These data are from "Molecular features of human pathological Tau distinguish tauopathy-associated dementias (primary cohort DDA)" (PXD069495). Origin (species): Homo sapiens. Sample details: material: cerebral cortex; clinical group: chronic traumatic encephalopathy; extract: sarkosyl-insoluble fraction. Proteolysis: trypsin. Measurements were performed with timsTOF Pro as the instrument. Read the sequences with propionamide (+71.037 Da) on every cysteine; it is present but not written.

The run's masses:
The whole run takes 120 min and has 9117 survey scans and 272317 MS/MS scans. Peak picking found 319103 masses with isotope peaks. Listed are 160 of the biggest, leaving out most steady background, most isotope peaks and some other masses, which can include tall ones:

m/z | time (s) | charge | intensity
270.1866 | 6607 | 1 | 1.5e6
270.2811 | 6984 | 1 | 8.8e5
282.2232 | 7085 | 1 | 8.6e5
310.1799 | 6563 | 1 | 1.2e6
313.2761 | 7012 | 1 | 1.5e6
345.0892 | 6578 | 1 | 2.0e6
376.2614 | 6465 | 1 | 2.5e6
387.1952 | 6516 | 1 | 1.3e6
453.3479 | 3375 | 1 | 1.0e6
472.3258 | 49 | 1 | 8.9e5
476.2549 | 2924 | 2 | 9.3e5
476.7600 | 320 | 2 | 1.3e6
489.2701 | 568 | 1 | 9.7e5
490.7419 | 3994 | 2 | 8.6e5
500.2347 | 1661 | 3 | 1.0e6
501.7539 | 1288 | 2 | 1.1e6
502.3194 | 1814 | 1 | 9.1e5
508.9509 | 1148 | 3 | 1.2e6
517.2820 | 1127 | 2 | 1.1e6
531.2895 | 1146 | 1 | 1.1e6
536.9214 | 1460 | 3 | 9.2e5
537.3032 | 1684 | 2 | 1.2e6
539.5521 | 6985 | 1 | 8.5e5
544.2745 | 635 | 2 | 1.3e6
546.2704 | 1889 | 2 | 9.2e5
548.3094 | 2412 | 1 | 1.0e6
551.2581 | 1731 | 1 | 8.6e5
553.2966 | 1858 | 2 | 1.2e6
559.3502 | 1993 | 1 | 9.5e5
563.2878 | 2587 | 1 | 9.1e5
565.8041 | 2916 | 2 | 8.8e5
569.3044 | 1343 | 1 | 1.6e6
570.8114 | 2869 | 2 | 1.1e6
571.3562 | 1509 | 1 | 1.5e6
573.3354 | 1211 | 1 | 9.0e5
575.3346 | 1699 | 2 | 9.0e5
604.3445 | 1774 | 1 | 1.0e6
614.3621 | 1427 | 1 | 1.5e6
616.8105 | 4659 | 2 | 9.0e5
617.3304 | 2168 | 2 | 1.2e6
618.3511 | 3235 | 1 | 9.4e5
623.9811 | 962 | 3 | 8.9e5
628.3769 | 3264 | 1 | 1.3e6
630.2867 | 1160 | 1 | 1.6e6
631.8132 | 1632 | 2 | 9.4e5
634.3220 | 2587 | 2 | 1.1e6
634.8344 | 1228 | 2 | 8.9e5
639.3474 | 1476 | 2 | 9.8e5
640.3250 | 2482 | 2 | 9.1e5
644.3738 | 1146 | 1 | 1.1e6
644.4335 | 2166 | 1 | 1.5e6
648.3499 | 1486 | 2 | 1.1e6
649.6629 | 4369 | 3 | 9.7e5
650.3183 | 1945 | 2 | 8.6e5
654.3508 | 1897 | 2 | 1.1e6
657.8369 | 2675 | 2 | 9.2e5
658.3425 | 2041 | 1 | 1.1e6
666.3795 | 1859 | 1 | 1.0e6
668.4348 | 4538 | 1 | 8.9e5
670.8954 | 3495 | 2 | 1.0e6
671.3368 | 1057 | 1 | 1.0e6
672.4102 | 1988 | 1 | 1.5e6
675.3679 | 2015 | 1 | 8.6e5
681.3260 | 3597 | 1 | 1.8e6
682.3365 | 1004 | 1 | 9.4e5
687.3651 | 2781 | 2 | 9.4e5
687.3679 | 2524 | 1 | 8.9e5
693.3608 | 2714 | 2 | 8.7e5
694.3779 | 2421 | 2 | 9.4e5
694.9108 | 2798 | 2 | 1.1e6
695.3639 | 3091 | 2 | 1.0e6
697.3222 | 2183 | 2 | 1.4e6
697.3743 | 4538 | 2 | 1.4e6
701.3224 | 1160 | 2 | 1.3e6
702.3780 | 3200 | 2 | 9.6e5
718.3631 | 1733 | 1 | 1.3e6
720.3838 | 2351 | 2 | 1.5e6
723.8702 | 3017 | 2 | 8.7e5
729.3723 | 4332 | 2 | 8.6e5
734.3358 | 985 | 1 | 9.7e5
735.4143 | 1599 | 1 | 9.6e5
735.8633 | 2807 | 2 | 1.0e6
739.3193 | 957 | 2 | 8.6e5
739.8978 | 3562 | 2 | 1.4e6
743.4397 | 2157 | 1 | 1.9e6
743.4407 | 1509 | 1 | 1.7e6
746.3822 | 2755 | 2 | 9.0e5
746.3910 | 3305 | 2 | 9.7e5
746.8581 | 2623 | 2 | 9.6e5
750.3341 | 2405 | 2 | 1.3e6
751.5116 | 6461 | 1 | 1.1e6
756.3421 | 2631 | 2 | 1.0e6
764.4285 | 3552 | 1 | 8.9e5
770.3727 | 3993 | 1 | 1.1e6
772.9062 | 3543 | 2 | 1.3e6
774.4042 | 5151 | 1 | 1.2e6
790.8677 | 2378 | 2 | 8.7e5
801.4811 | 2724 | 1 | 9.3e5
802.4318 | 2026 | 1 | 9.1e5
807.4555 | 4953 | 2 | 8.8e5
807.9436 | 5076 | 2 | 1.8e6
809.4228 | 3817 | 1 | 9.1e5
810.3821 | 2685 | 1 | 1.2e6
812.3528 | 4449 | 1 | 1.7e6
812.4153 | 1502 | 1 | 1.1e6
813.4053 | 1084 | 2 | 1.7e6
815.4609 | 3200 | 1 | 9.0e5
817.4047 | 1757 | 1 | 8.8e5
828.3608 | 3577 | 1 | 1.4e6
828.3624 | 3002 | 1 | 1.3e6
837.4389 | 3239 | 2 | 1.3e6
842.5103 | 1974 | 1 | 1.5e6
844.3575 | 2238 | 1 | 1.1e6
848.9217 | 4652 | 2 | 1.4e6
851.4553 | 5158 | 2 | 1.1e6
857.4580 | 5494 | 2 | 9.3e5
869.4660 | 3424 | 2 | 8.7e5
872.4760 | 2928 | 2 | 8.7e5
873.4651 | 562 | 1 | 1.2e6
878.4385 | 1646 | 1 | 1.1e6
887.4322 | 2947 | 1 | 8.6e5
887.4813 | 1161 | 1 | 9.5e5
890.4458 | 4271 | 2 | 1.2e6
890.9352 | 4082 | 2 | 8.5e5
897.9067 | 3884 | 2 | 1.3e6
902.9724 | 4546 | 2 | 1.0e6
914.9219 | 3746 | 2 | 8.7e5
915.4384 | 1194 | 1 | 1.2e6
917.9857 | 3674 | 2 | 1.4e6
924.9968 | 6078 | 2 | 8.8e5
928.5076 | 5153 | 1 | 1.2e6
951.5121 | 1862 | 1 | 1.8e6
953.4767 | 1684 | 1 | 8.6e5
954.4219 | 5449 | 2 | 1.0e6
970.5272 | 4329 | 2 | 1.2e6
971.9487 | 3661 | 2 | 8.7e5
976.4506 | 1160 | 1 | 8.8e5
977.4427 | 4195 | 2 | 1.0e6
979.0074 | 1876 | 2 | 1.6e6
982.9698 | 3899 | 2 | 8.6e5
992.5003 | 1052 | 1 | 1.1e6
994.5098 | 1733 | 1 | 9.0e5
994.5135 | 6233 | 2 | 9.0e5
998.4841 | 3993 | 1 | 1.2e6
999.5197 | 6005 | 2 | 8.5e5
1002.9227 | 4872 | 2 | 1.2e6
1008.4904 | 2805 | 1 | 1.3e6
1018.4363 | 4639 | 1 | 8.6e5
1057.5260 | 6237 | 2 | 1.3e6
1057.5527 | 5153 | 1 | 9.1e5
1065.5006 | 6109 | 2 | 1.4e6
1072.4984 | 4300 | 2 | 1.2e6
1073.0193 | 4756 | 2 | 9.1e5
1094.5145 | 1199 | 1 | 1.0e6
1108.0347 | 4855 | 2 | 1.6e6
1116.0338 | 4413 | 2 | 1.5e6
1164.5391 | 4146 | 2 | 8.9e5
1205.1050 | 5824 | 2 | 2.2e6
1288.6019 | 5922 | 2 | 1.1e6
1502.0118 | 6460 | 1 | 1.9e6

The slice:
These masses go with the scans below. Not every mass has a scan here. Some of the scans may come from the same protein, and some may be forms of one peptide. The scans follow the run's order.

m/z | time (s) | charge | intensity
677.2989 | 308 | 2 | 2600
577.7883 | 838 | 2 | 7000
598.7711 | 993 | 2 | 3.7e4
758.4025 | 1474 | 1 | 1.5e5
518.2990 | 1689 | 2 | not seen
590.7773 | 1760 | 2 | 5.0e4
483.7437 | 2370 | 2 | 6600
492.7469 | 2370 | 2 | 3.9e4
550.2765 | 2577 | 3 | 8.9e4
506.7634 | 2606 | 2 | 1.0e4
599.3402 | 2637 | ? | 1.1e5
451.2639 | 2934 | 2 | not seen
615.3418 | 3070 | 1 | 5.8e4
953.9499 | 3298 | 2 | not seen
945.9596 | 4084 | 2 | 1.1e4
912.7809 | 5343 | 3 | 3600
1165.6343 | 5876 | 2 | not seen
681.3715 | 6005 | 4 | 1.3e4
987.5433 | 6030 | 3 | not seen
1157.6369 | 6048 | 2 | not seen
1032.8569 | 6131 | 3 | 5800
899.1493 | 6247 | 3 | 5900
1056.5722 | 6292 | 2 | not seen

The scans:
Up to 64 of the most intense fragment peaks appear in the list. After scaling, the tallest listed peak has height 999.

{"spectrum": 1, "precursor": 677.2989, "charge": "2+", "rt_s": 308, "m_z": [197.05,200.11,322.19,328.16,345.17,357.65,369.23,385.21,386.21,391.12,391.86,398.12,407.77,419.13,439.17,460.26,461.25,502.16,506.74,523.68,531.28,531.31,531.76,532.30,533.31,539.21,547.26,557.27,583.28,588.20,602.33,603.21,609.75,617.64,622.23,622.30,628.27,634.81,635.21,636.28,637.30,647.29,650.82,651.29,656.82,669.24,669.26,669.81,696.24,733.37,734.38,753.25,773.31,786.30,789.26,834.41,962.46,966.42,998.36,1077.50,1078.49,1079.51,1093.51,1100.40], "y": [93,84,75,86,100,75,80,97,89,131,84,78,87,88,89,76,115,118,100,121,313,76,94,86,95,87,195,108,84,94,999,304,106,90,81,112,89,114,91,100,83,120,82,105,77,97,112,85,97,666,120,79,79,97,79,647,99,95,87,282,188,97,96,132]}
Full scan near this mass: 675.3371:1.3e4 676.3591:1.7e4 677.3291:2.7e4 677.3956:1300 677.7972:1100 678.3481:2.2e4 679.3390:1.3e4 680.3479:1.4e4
Peptide matches:
1) EM(+15.99)DQTMAANAQK (99%)
Source protein: UMP-CMP kinase (CMPK1, P30085)
Assigned peaks:
328.16 int AANA
460.26 y4
502.16 b4-18
531.28 y5
602.33 y6
603.21 b5-18
733.37 y7
834.41 y8
962.46 y9
1077.50 y10

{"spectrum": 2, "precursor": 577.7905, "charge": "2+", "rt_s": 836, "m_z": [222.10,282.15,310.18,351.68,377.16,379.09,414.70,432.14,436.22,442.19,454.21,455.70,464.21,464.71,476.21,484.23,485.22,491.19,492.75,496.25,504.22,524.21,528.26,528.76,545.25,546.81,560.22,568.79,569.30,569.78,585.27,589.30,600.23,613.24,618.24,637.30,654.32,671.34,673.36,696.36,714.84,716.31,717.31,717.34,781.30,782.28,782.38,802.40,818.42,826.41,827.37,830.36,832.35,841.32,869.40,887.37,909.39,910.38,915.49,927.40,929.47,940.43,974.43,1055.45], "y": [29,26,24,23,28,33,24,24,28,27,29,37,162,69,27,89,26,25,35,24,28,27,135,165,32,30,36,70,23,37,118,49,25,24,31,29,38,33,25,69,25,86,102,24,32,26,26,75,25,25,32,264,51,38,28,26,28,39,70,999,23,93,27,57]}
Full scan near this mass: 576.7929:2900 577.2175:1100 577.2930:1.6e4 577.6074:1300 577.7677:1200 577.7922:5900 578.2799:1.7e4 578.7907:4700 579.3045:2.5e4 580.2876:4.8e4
Peptide matches:
1) VKPNMTCYK (99%)
Source protein: Methylmalonate-semialdehyde/malonate-semialdehyde dehydrogenase [acylating], mitochondrial (ALDH6A1, Q02252)
Assigned peaks:
310.18 y2
414.70 b7-17(2+)
455.70 y7-17(2+)
464.21 y7(2+)
484.23 y3
528.26 y8(2+)
528.76 y8(2+)+i
568.79 parent-18(2+)
585.27 y4
618.24 int PNMTC
654.32 b6-17
716.31 y5
781.30 int PNMTCY
830.36 y6
909.39 y7-18
910.38 y7-17
927.40 y7

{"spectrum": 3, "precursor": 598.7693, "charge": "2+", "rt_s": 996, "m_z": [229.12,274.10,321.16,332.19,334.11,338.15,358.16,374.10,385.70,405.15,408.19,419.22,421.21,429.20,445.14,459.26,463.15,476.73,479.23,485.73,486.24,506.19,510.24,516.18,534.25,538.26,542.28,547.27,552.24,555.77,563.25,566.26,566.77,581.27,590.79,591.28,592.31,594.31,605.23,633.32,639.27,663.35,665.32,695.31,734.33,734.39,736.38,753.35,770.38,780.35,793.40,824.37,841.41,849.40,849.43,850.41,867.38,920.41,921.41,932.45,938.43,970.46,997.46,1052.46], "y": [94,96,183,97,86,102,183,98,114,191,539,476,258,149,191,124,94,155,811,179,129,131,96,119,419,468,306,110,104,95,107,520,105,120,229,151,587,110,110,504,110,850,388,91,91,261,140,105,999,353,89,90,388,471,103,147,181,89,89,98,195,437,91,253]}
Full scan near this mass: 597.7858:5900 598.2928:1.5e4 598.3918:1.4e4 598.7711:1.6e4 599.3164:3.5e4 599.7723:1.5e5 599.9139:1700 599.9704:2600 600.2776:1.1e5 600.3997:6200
Peptide matches:
1) AEM(+15.99)DAAIASCK (99%)
Source protein: Methylmalonate-semialdehyde/malonate-semialdehyde dehydrogenase [acylating], mitochondrial (ALDH6A1, Q02252)
Assigned peaks:
321.16 y2
408.19 y3
445.14 b4-18
463.15 b4
479.23 y4
516.18 b5-18
563.25 y10(2+)
566.77 parent-64(2+)
592.31 y5
605.23 b6
663.35 y6
734.39 y7
849.40 y8
932.45 y9-64

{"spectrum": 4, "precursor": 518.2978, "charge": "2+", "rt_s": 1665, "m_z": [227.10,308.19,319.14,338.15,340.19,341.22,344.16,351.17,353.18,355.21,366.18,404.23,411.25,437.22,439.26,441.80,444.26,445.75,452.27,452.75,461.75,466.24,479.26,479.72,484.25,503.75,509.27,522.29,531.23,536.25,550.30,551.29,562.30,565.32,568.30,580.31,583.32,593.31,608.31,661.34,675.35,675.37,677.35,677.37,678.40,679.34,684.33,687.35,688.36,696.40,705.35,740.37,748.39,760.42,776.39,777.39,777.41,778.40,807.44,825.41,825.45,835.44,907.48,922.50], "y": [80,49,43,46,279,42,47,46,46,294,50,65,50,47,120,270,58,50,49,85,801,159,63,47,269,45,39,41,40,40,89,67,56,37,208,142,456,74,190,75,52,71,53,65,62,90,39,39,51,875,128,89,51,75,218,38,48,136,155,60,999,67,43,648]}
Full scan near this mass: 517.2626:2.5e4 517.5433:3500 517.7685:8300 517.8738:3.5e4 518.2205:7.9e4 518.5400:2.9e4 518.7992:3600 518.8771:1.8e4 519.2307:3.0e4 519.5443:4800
Peptide matches:
1) LPELVEHAK (99%)
Source protein: Methylmalonate-semialdehyde/malonate-semialdehyde dehydrogenase [acylating], mitochondrial (ALDH6A1, Q02252)
Assigned peaks:
227.10 int PE
338.15 int EHA
340.19 b3
355.21 y3
366.18 int VEH
404.23 y7-18(2+)
437.22 int VEHA
439.26 int PELV
452.75 y8-18(2+)
461.75 y8(2+)
466.24 y4-18
479.26 int LVEH
484.25 y4
565.32 y5-18
568.30 int PELVE
583.32 y5
678.40 y6-18
696.40 y6
705.35 int PELVEH
807.44 y7-18
825.45 y7
922.50 y8

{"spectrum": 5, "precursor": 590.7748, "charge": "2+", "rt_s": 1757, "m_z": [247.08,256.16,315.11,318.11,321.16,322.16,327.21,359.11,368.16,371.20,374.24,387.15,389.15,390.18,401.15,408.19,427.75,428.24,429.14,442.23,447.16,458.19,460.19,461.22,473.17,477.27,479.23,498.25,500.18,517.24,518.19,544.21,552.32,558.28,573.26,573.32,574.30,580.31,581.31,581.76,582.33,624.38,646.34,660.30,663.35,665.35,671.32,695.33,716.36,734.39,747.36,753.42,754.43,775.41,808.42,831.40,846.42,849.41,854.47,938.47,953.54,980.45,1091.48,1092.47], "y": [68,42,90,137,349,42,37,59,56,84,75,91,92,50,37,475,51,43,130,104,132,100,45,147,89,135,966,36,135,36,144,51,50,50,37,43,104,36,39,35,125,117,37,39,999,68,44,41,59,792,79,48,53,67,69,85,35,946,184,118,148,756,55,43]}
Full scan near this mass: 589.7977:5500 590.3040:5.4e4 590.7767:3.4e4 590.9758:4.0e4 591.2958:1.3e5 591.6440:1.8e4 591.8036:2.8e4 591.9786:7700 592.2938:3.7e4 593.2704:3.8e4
Against scan 3, the neutral mass is about 15.99 Da lighter. The peaks in common include that scan's y2, y3, y4, y6, y7 and y8. Shifted by that mass: that scan's b4 to 447.16.
Peptide matches:
1) AEMDAAIASCK (99%)
Source protein: Methylmalonate-semialdehyde/malonate-semialdehyde dehydrogenase [acylating], mitochondrial (ALDH6A1, Q02252)
Assigned peaks:
247.08 int MD
256.16 int AAI
318.11 int MDA
321.16 y2
390.18 y3-18
408.19 y3
429.14 b4-18
447.16 b4
461.22 y4-18
479.23 y4
500.18 b5-18
518.19 b5
574.30 y5-18
581.76 parent-18(2+)
663.35 y6
734.39 y7
831.40 y8-18
849.41 y8
980.45 y9
1091.48 y10-18
1092.47 y10-17

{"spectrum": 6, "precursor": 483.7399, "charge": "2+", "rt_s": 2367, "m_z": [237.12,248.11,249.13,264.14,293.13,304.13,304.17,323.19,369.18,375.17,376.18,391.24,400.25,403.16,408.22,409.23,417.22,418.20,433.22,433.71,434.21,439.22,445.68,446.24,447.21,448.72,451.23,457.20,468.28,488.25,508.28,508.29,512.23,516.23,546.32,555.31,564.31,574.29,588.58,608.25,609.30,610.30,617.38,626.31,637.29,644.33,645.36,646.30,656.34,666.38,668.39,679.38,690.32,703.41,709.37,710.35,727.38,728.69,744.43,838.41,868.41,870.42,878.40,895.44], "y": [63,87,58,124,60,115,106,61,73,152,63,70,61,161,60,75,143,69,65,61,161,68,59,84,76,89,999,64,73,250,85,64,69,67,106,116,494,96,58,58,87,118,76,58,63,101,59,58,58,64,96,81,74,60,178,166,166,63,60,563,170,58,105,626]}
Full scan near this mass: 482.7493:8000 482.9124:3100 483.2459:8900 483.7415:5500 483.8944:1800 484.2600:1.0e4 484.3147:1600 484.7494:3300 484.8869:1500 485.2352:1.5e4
Peptide matches:
1) AGE(-18.01)YIFER (90%)
Source protein: Methylmalonate-semialdehyde/malonate-semialdehyde dehydrogenase [acylating], mitochondrial (ALDH6A1, Q02252)
Assigned peaks:
304.17 y2
375.17 a4
403.16 b4
433.22 y3-18
451.23 y3
564.31 y4
709.37 y5-18
710.35 y5-17
727.38 y5
838.41 y6
878.40 y7-17
895.44 y7

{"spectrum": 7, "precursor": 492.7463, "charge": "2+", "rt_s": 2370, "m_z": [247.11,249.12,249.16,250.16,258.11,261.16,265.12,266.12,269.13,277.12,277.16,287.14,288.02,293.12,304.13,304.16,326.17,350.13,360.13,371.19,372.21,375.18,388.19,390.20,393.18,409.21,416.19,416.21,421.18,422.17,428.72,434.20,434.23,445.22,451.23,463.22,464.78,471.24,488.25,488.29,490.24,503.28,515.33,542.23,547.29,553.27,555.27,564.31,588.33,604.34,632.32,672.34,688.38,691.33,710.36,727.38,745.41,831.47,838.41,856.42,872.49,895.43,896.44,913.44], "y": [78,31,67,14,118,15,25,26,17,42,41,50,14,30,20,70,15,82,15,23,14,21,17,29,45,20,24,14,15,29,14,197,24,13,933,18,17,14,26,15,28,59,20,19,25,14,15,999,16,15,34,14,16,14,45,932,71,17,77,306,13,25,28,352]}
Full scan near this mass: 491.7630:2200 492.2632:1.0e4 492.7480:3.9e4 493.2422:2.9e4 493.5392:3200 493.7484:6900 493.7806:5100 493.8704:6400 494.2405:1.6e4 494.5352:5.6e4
Compared with scan 6, this peptide measures about 18.01 Da heavier. Recurring here: that scan's y2, y3, y4 and y5. Moved by the same mass: that scan's b4 to 421.18, y6 to 856.42, y7 to 913.44.
Peptide matches:
1) AGEYIFER (99%)
Source protein: Methylmalonate-semialdehyde/malonate-semialdehyde dehydrogenase [acylating], mitochondrial (ALDH6A1, Q02252)
Assigned peaks:
249.12 int FE-28
249.16 int YI-28
258.11 b3
265.12 int EY-28
277.12 int FE
277.16 int YI
287.14 y2-17
293.12 int EY
304.16 y2
350.13 int GEY
393.18 a4
421.18 b4
434.20 y3-17
451.23 y3
463.22 int GEYI
547.29 y4-17
553.27 int EYIF
564.31 y4
710.36 y5-17
727.38 y5
838.41 y6-18
856.42 y6
895.43 y7-18
896.44 y7-18+i
913.44 y7

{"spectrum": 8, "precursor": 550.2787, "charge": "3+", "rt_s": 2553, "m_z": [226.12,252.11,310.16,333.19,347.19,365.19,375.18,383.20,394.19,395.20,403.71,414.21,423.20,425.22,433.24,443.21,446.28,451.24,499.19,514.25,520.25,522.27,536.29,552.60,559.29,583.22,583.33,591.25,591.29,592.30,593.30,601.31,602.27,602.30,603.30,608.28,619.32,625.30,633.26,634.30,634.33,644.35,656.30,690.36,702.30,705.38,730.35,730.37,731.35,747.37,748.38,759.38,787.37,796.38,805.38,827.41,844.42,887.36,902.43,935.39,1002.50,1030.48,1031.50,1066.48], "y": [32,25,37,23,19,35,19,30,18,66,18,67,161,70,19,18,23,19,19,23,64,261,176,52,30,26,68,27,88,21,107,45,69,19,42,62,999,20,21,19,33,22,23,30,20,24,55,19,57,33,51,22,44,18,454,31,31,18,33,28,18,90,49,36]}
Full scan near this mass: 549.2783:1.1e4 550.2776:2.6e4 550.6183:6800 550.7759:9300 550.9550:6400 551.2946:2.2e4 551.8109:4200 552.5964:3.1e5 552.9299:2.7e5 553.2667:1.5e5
Peptide matches:
1) HNIQDEDTIHIWK (90%)
Source protein: Plexin-B2 (PLXNB2, O15031)
Assigned peaks:
252.11 b2
333.19 y2
347.19 b3-18
365.19 b3
446.28 y3
583.33 y4
591.25 b5-17
602.27 b10(2+)
608.28 b5
634.30 y10-17(2+)
690.36 y11-18(2+)
747.37 y12-18(2+)
935.39 b8-18
1066.48 b9

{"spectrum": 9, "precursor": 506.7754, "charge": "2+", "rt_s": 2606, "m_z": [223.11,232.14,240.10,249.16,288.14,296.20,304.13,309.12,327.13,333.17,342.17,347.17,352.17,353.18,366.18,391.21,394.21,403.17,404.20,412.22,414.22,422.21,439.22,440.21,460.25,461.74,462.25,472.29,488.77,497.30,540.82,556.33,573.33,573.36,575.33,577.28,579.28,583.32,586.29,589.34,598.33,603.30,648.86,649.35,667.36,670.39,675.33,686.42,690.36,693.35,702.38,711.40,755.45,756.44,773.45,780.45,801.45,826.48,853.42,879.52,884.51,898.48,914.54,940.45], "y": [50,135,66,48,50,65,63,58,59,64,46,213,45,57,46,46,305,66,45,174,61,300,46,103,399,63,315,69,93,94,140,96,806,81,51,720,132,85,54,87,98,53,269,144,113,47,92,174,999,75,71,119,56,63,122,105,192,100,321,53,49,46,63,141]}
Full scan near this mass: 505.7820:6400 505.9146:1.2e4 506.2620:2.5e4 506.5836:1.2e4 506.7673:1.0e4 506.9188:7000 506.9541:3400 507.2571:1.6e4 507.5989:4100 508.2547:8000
Peptide matches:
1) E(-18.01)GASILLDGR (55%)
2) EGAS(-18.01)ILLDGR (30%)
Source protein: Methylmalonate-semialdehyde/malonate-semialdehyde dehydrogenase [acylating], mitochondrial (ALDH6A1, Q02252), if the peptide is right
Assigned peaks for the first candidate:
232.14 y2
240.10 b3
309.12 b4-18
327.13 b4
347.17 y3
412.22 a5
422.21 b5-18
440.21 b5
460.25 y4
573.33 y5
686.42 y6
755.45 y7-18
773.45 y7
826.48 y8-18

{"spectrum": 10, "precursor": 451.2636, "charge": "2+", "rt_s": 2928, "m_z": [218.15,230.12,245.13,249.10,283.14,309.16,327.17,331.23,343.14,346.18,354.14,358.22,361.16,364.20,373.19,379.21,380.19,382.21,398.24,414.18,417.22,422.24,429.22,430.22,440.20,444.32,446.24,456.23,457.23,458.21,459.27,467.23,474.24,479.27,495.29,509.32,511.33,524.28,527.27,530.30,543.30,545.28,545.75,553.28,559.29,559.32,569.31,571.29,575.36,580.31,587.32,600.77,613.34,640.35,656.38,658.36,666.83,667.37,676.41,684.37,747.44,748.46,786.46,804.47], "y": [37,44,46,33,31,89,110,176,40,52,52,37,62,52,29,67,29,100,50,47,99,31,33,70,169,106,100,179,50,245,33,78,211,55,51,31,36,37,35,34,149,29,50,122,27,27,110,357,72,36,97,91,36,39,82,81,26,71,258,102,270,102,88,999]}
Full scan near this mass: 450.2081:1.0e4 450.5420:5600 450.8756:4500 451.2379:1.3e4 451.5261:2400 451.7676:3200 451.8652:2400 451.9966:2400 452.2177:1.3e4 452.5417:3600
Peptide matches:
1) PGATMLLAK (99%)
Source protein: Methylmalonate-semialdehyde/malonate-semialdehyde dehydrogenase [acylating], mitochondrial (ALDH6A1, Q02252)
Assigned peaks:
218.15 y2
245.13 int ML
309.16 b4-18
327.17 b4
331.23 y3
346.18 int TML
358.22 int MLL
361.16 int GATM
430.22 a5
440.20 b5-18
444.32 y4
458.21 b5
543.30 a6
553.28 b6-18
571.29 b6
575.36 y5
656.38 a7
676.41 y6
684.37 b7
747.44 y7
786.46 y8-18
804.47 y8

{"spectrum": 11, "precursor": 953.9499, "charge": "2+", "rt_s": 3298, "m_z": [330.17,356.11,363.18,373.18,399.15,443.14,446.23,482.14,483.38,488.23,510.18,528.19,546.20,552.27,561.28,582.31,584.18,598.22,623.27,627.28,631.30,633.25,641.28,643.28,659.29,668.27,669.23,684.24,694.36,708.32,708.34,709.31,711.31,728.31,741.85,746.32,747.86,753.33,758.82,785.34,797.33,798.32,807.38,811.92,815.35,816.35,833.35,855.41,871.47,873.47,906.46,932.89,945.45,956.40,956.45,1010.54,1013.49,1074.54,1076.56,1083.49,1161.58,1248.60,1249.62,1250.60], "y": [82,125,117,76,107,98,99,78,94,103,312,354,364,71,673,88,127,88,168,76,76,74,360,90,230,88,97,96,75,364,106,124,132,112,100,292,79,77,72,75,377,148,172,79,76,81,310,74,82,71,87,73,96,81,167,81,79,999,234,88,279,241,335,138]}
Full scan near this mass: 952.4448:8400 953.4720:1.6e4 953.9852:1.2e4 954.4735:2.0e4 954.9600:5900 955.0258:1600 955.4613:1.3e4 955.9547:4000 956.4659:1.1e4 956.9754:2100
Peptide matches:
1) EEDATLSSPAVVM(+15.99)PTMGR (99%)
Source protein: Methylmalonate-semialdehyde/malonate-semialdehyde dehydrogenase [acylating], mitochondrial (ALDH6A1, Q02252)
Assigned peaks:
356.11 b3-18
363.18 y3
528.19 b5-18
546.20 b5
561.28 y5
641.28 b6-18
659.29 b6
708.32 y6
728.31 b7-18
746.32 b7
807.38 y7
815.35 b8-18
833.35 b8
906.46 y8
1074.54 y10
1161.58 y11
1248.60 y12

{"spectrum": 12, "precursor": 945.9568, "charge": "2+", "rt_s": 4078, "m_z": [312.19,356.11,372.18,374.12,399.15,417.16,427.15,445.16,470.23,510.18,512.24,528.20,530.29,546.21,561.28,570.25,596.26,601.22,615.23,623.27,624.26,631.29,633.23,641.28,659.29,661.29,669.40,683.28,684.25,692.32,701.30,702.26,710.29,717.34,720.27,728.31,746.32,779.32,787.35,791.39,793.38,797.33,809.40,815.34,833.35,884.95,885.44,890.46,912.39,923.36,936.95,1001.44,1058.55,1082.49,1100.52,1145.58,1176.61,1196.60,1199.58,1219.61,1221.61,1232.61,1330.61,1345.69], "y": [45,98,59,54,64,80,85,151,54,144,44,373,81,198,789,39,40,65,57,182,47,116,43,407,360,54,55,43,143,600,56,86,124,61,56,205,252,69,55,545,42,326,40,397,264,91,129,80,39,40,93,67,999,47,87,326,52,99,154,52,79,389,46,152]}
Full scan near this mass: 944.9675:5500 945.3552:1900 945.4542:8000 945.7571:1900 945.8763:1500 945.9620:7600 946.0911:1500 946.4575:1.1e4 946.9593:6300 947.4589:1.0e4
Relative to scan 11, this peptide measures about 15.99 Da lighter. The peaks in common include that scan's b5, b6, b7, b8 and y5. Shifted by that mass: that scan's y6 to 692.32, y7 to 791.39, y8 to 890.46, y10 to 1058.55, y11 to 1145.58.
Peptide matches:
1) EEDATLSSPAVVMPTMGR (99%)
Source protein: Methylmalonate-semialdehyde/malonate-semialdehyde dehydrogenase [acylating], mitochondrial (ALDH6A1, Q02252)
Assigned peaks:
356.11 b3-18
374.12 b3
417.16 a4
427.15 b4-18
445.16 b4
528.20 b5-18
546.21 b5
561.28 y5
631.29 a6
641.28 b6-18
659.29 b6
692.32 y6
728.31 b7-18
746.32 b7
791.39 y7
815.34 b8-18
833.35 b8
890.46 y8
912.39 b9-18
936.95 parent-18(2+)
1001.44 b10
1058.55 y10
1082.49 b11-18
1100.52 b11
1145.58 y11
1199.58 b12
1232.61 y12
1330.61 b13
1345.69 y13

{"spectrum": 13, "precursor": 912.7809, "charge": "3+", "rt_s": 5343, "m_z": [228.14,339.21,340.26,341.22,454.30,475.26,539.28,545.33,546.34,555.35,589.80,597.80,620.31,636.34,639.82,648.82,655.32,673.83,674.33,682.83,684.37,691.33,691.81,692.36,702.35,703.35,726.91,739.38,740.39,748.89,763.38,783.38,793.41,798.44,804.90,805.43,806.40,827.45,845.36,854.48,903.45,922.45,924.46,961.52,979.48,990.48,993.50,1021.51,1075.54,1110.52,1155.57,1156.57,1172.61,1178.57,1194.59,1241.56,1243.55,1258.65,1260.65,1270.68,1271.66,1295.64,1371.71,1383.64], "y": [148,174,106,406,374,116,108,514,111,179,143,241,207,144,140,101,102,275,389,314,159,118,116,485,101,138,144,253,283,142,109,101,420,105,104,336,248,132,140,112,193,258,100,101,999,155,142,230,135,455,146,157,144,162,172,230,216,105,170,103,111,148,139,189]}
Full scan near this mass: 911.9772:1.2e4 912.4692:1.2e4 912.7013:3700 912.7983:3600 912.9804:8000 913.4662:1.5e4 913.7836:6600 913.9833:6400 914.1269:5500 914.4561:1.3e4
Peptide matches:
1) GLQVVEHACSVTSLMMGETM(+15.99)PSITK (90%)
Source protein: Methylmalonate-semialdehyde/malonate-semialdehyde dehydrogenase [acylating], mitochondrial (ALDH6A1, Q02252)
Assigned peaks:
341.22 int LQV
545.33 y5
597.80 b11(2+)
682.83 b13-18(2+)
692.36 y6
739.38 b14-18(2+)
793.41 y7
804.90 b15-18(2+)
922.45 y8
979.48 y9
990.48 b9-18
1110.52 y10
1194.59 b11
1241.56 y11
1295.64 b12

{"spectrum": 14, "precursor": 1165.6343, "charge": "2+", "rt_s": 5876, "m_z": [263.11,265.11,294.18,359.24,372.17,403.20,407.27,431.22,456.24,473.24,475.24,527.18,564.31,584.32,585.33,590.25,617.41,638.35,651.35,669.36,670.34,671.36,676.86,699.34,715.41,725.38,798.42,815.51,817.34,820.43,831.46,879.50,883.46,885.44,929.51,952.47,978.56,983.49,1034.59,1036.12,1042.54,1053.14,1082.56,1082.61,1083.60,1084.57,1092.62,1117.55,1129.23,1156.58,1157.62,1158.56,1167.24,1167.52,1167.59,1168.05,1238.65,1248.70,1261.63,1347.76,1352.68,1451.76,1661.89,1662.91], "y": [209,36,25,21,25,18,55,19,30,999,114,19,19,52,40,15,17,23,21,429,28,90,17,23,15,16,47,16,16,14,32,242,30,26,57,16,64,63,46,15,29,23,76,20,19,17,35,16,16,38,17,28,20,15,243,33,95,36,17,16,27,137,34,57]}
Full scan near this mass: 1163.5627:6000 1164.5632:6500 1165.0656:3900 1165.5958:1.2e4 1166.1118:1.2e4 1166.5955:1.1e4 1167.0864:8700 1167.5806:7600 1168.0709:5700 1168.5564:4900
Peptide matches:
1) YAHLVDVGQVGVNVPIPVPLPM(+15.99) (65%)
2) YAHLVDVGQVGVNVPIPVPLP(+15.99)M (35%)
Source protein: Methylmalonate-semialdehyde/malonate-semialdehyde dehydrogenase [acylating], mitochondrial (ALDH6A1, Q02252)
Assigned peaks for the first candidate:
263.11 y2
294.18 int PVP
372.17 b3
407.27 int VPIP
473.24 y4
584.32 b5
669.36 y6
676.86 b13(2+)
699.34 b6
798.42 b7
831.46 b16(2+)
879.50 y8
929.51 b18(2+)
978.56 y9
983.49 b9
1034.59 b20(2+)
1082.56 b10
1092.62 y10
1238.65 b12
1248.70 y12
1347.76 y13
1352.68 b13
1451.76 b14
1661.89 b16
1662.91 b16+i

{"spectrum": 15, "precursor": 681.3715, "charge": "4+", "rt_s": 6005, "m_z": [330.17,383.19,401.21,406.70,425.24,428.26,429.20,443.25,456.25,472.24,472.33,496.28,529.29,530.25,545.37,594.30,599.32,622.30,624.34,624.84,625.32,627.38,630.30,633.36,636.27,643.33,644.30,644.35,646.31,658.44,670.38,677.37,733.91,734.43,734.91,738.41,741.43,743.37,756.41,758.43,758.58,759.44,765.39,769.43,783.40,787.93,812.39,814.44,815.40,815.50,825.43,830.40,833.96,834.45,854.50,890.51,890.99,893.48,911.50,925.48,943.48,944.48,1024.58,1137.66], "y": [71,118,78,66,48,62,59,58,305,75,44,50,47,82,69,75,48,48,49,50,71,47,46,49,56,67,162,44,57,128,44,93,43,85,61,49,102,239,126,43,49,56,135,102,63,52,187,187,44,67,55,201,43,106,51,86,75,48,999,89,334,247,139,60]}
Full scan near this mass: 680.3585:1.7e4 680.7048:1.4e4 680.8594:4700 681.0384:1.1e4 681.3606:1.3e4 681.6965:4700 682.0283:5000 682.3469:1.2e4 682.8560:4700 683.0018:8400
Peptide matches:
1) KEGNASGVSLLEALDTILPPTRPTDK (99%)
Source protein: Elongation factor 1-alpha 2 (EEF1A2, Q05639)
Assigned peaks:
330.17 int LDT
406.70 b9-18(2+)
429.20 b4
443.25 int SLLE
456.25 y8(2+)
472.24 b10(2+)
599.32 y5-17
644.30 b7
677.37 y12(2+)
733.91 y13(2+)
743.37 b8
769.43 y14(2+)
812.39 b9-18
814.44 y7
825.43 y15-17(2+)
830.40 b9
833.96 y15(2+)
890.51 y16(2+)
893.48 y8-18
911.50 y8
925.48 b10-18
943.48 b10
1024.58 y9
1137.66 y10

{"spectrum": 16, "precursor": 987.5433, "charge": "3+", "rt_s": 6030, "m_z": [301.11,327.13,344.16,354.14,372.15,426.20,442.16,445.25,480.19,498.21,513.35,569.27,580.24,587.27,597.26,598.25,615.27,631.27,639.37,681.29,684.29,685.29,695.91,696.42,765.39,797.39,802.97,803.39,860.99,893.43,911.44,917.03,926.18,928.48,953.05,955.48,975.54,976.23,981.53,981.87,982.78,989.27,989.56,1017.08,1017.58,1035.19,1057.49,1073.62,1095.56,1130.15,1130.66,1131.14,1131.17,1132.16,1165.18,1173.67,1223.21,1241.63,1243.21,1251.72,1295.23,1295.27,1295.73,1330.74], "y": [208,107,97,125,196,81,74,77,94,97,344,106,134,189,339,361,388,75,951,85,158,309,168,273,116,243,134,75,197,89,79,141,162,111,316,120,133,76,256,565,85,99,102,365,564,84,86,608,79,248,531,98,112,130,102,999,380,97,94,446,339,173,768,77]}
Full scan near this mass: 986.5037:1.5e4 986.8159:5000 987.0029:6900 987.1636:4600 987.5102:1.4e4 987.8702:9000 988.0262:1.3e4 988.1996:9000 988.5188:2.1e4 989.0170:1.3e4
Peptide matches:
1) EGNASGVSLLEALDTILPPTRPTDKPLR (99%)
Source protein: Elongation factor 1-alpha 2 (EEF1A2, Q05639)
Assigned peaks:
301.11 b3
344.16 a4
354.14 b4-18
372.15 b4
442.16 b5-17
513.35 y4
587.27 a7
597.26 b7-18
598.25 b7-17
615.27 b7
639.37 y11(2+)
684.29 b8-18
685.29 b8-17
695.91 y12(2+)
696.42 y12(2+)+i
797.39 b9-18
802.97 y14(2+)
911.44 b10-17
917.03 y16(2+)
928.48 b10
981.53 parent-18(3+)
981.87 parent-17(3+)
1017.08 y18(2+)
1017.58 y18(2+)+i
1073.62 y19(2+)
1130.15 y20(2+)
1130.66 y20(2+)+i
1165.18 y21-17(2+)
1173.67 y21(2+)
1223.21 y22(2+)
1241.63 b13
1243.21 y23-17(2+)
1251.72 y23(2+)
1295.23 y24(2+)
1295.73 y24(2+)+i
1330.74 y25(2+)

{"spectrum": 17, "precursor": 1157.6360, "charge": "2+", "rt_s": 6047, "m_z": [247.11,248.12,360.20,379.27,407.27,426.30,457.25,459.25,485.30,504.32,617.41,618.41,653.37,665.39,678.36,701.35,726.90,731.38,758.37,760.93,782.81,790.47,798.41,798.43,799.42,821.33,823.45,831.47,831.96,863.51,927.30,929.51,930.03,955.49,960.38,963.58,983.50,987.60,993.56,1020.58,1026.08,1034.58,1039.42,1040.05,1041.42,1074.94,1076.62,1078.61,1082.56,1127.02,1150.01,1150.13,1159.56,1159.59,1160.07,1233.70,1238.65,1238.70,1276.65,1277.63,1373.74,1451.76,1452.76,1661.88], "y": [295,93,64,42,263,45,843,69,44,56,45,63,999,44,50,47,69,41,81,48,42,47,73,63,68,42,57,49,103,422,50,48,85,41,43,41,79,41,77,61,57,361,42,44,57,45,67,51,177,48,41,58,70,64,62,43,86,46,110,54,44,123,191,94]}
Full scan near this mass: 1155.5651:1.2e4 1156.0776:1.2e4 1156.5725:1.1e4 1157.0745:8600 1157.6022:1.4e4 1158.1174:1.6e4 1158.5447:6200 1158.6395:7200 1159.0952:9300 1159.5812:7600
Peptide matches:
1) YAHLVDVGQVGVNVPIPVPLPM (90%)
Source protein: Methylmalonate-semialdehyde/malonate-semialdehyde dehydrogenase [acylating], mitochondrial (ALDH6A1, Q02252)
Assigned peaks:
247.11 y2
360.20 y3
457.25 y4
504.32 int PIPVP
617.41 int PIPVPL
653.37 y6
798.41 b7
831.47 b16(2+)
863.51 y8
929.51 b18(2+)
955.49 a9
983.50 b9
1026.08 b20-17(2+)
1034.58 b20(2+)
1076.62 y10
1082.56 b10
1238.65 b12
1451.76 b14
1452.76 b14+i
1661.88 b16

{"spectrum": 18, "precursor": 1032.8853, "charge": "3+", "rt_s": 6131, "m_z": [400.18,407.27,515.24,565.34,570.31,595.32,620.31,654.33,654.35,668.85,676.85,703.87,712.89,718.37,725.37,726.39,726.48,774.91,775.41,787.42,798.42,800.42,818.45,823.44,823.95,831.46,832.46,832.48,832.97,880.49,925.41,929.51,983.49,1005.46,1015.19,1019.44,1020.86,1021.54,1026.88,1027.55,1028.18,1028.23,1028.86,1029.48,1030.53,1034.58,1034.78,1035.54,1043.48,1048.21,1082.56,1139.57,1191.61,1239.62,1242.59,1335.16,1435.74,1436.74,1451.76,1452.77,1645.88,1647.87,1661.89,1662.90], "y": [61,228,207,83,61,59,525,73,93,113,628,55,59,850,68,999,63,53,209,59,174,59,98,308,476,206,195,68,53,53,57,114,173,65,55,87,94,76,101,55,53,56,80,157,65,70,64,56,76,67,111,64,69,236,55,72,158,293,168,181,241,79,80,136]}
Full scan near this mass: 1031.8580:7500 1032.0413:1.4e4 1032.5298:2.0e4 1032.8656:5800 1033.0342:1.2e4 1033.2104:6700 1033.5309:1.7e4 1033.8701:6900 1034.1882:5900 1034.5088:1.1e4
Against scan 17, the neutral mass is about 782.38 Da heavier. Recurring here: scan 17's b7, b9, b10, b14, b16, b16(2+), b18(2+) and b20(2+). Shifted by that mass: scan 17's y2 to 1029.48 (y9 here), y4 to 1239.62 (y11 here), y6 to 1435.74 (y13 here), y8 to 1645.88 (y15 here).
Peptide matches:
1) YAHLVDVGQVGVNVPIPVPLPMFSFTGSR (90%)
Source protein: Methylmalonate-semialdehyde/malonate-semialdehyde dehydrogenase [acylating], mitochondrial (ALDH6A1, Q02252)
Assigned peaks:
400.18 int DVGQ
407.27 int VPIP
515.24 y9(2+)
620.31 y11(2+)
654.33 y6
676.85 b13(2+)
718.37 y13(2+)
726.39 b14(2+)
774.91 b15(2+)
798.42 b7
823.44 y15(2+)
823.95 y15(2+)+i
831.46 b16(2+)
929.51 b18(2+)
983.49 b9
1026.88 parent-18(3+)
1029.48 y9
1034.58 b20(2+)
1082.56 b10
1139.57 b11
1239.62 y11
1435.74 y13
1451.76 b14
1452.77 b28-18(2+)
1645.88 y15
1661.89 b16
1662.90 b16+i

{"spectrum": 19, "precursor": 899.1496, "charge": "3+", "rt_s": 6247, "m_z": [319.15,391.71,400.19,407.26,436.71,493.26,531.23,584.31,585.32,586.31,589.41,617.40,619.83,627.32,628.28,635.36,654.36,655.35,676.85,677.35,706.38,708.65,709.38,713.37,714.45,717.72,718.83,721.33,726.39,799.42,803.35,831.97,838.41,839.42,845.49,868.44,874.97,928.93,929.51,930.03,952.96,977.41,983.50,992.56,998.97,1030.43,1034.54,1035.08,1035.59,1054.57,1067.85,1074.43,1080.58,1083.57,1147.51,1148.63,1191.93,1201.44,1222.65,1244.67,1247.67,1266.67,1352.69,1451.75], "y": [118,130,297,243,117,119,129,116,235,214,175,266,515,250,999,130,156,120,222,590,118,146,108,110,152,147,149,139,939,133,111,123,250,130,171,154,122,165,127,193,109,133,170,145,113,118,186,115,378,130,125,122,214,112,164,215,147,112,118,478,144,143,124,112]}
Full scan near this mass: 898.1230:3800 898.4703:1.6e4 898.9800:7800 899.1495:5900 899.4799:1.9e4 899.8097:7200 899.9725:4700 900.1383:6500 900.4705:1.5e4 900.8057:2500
Against scan 17, this peptide measures about 381.17 Da heavier. Shared peaks include that scan's b9, b14 and b18(2+). Moved by the same mass: that scan's y2 to 628.28 (y5 here), y4 to 838.41 (y7 here), y6 to 1034.54 (y9 here), y8 to 1244.67 (y11 here).
Peptide matches:
1) YAHLVDVGQVGVNVPIPVPLPMFSF (90%)
Source protein: Methylmalonate-semialdehyde/malonate-semialdehyde dehydrogenase [acylating], mitochondrial (ALDH6A1, Q02252)
Assigned peaks:
400.19 y3
407.26 int VPIP
531.23 y4
586.31 int PLPMF
617.40 int PIPVPL
619.83 b12(2+)
628.28 y5
635.36 int PVPLPM
676.85 b13(2+)
726.39 b14(2+)
838.41 y7
929.51 b18(2+)
983.50 b9
1034.54 y9
1148.63 b22(2+)
1222.65 y23-17(2+)
1244.67 y11
1266.67 y24(2+)
1352.69 b13
1451.75 b14

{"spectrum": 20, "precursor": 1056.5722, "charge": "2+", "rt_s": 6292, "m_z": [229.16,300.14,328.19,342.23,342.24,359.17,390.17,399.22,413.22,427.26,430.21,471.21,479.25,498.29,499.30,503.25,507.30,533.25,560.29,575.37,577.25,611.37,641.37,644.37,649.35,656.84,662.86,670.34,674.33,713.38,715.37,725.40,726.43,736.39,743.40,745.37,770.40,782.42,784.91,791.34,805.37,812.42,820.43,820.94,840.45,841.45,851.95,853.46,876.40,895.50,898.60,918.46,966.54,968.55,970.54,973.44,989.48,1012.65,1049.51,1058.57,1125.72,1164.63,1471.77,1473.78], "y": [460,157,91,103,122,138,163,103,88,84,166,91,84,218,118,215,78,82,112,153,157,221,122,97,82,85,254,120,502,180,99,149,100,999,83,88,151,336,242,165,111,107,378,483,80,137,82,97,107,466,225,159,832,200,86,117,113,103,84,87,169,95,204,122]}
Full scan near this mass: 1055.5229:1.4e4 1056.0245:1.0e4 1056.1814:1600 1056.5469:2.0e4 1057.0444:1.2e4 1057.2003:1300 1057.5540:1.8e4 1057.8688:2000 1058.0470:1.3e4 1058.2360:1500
Peptide matches:
1) LPLGVCAGIAPFNFPAMIPL (90%)
Source protein: Methylmalonate-semialdehyde/malonate-semialdehyde dehydrogenase [acylating], mitochondrial (ALDH6A1, Q02252)
Assigned peaks:
229.16 y2
300.14 int PAM
342.24 y3
413.22 int PAMI
430.21 int APFN
641.37 y6
674.33 int PFNFPA
725.40 b7
782.42 b8
895.50 b9
966.54 b10
1471.77 b14

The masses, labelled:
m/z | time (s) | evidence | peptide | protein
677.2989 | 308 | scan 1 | EM(+15.99)DQTMAANAQK | CMPK1
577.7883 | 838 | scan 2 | VKPNMTCYK | ALDH6A1
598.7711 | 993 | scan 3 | AEM(+15.99)DAAIASCK | ALDH6A1
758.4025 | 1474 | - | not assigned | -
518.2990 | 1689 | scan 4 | LPELVEHAK | ALDH6A1
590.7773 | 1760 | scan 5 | AEMDAAIASCK | ALDH6A1
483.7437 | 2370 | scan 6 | AGE(-18.01)YIFER | ALDH6A1
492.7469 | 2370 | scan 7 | AGEYIFER | ALDH6A1
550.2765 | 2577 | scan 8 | HNIQDEDTIHIWK | PLXNB2
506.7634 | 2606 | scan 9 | E(-18.01)GASILLDGR (uncertain) | ALDH6A1, if the peptide is right
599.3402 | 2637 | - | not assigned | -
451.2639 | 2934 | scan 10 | PGATMLLAK | ALDH6A1
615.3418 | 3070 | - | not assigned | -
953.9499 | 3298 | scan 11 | EEDATLSSPAVVM(+15.99)PTMGR | ALDH6A1
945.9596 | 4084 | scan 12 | EEDATLSSPAVVMPTMGR | ALDH6A1
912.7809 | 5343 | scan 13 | GLQVVEHACSVTSLMMGETM(+15.99)PSITK | ALDH6A1
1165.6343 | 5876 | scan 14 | YAHLVDVGQVGVNVPIPVPLPM(+15.99) (site uncertain) | ALDH6A1
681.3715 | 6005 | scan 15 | KEGNASGVSLLEALDTILPPTRPTDK | EEF1A2
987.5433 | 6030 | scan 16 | EGNASGVSLLEALDTILPPTRPTDKPLR | EEF1A2
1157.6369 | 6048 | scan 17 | YAHLVDVGQVGVNVPIPVPLPM | ALDH6A1
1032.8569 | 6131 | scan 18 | YAHLVDVGQVGVNVPIPVPLPMFSFTGSR | ALDH6A1
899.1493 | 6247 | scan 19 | YAHLVDVGQVGVNVPIPVPLPMFSF | ALDH6A1
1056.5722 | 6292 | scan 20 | LPLGVCAGIAPFNFPAMIPL | ALDH6A1

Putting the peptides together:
- Scans 2, 3, 4, 5, 6, 7, 10, 11, 12, 13, 14, 17, 18, 19 and 20: 11 peptides of Methylmalonate-semialdehyde/malonate-semialdehyde dehydrogenase [acylating], mitochondrial (ALDH6A1, Q02252). These scans cover residues 77-87, 141-165, 174-193, 215-223, 265-272, 333-341, 407-415, 460-488 and 518-535 of its 535 residues. Scan 9 may belong here too.
- Scans 15 and 16: 2 peptides of Elongation factor 1-alpha 2 (EEF1A2, Q05639). These scans cover residues 219-247 of its 463 residues.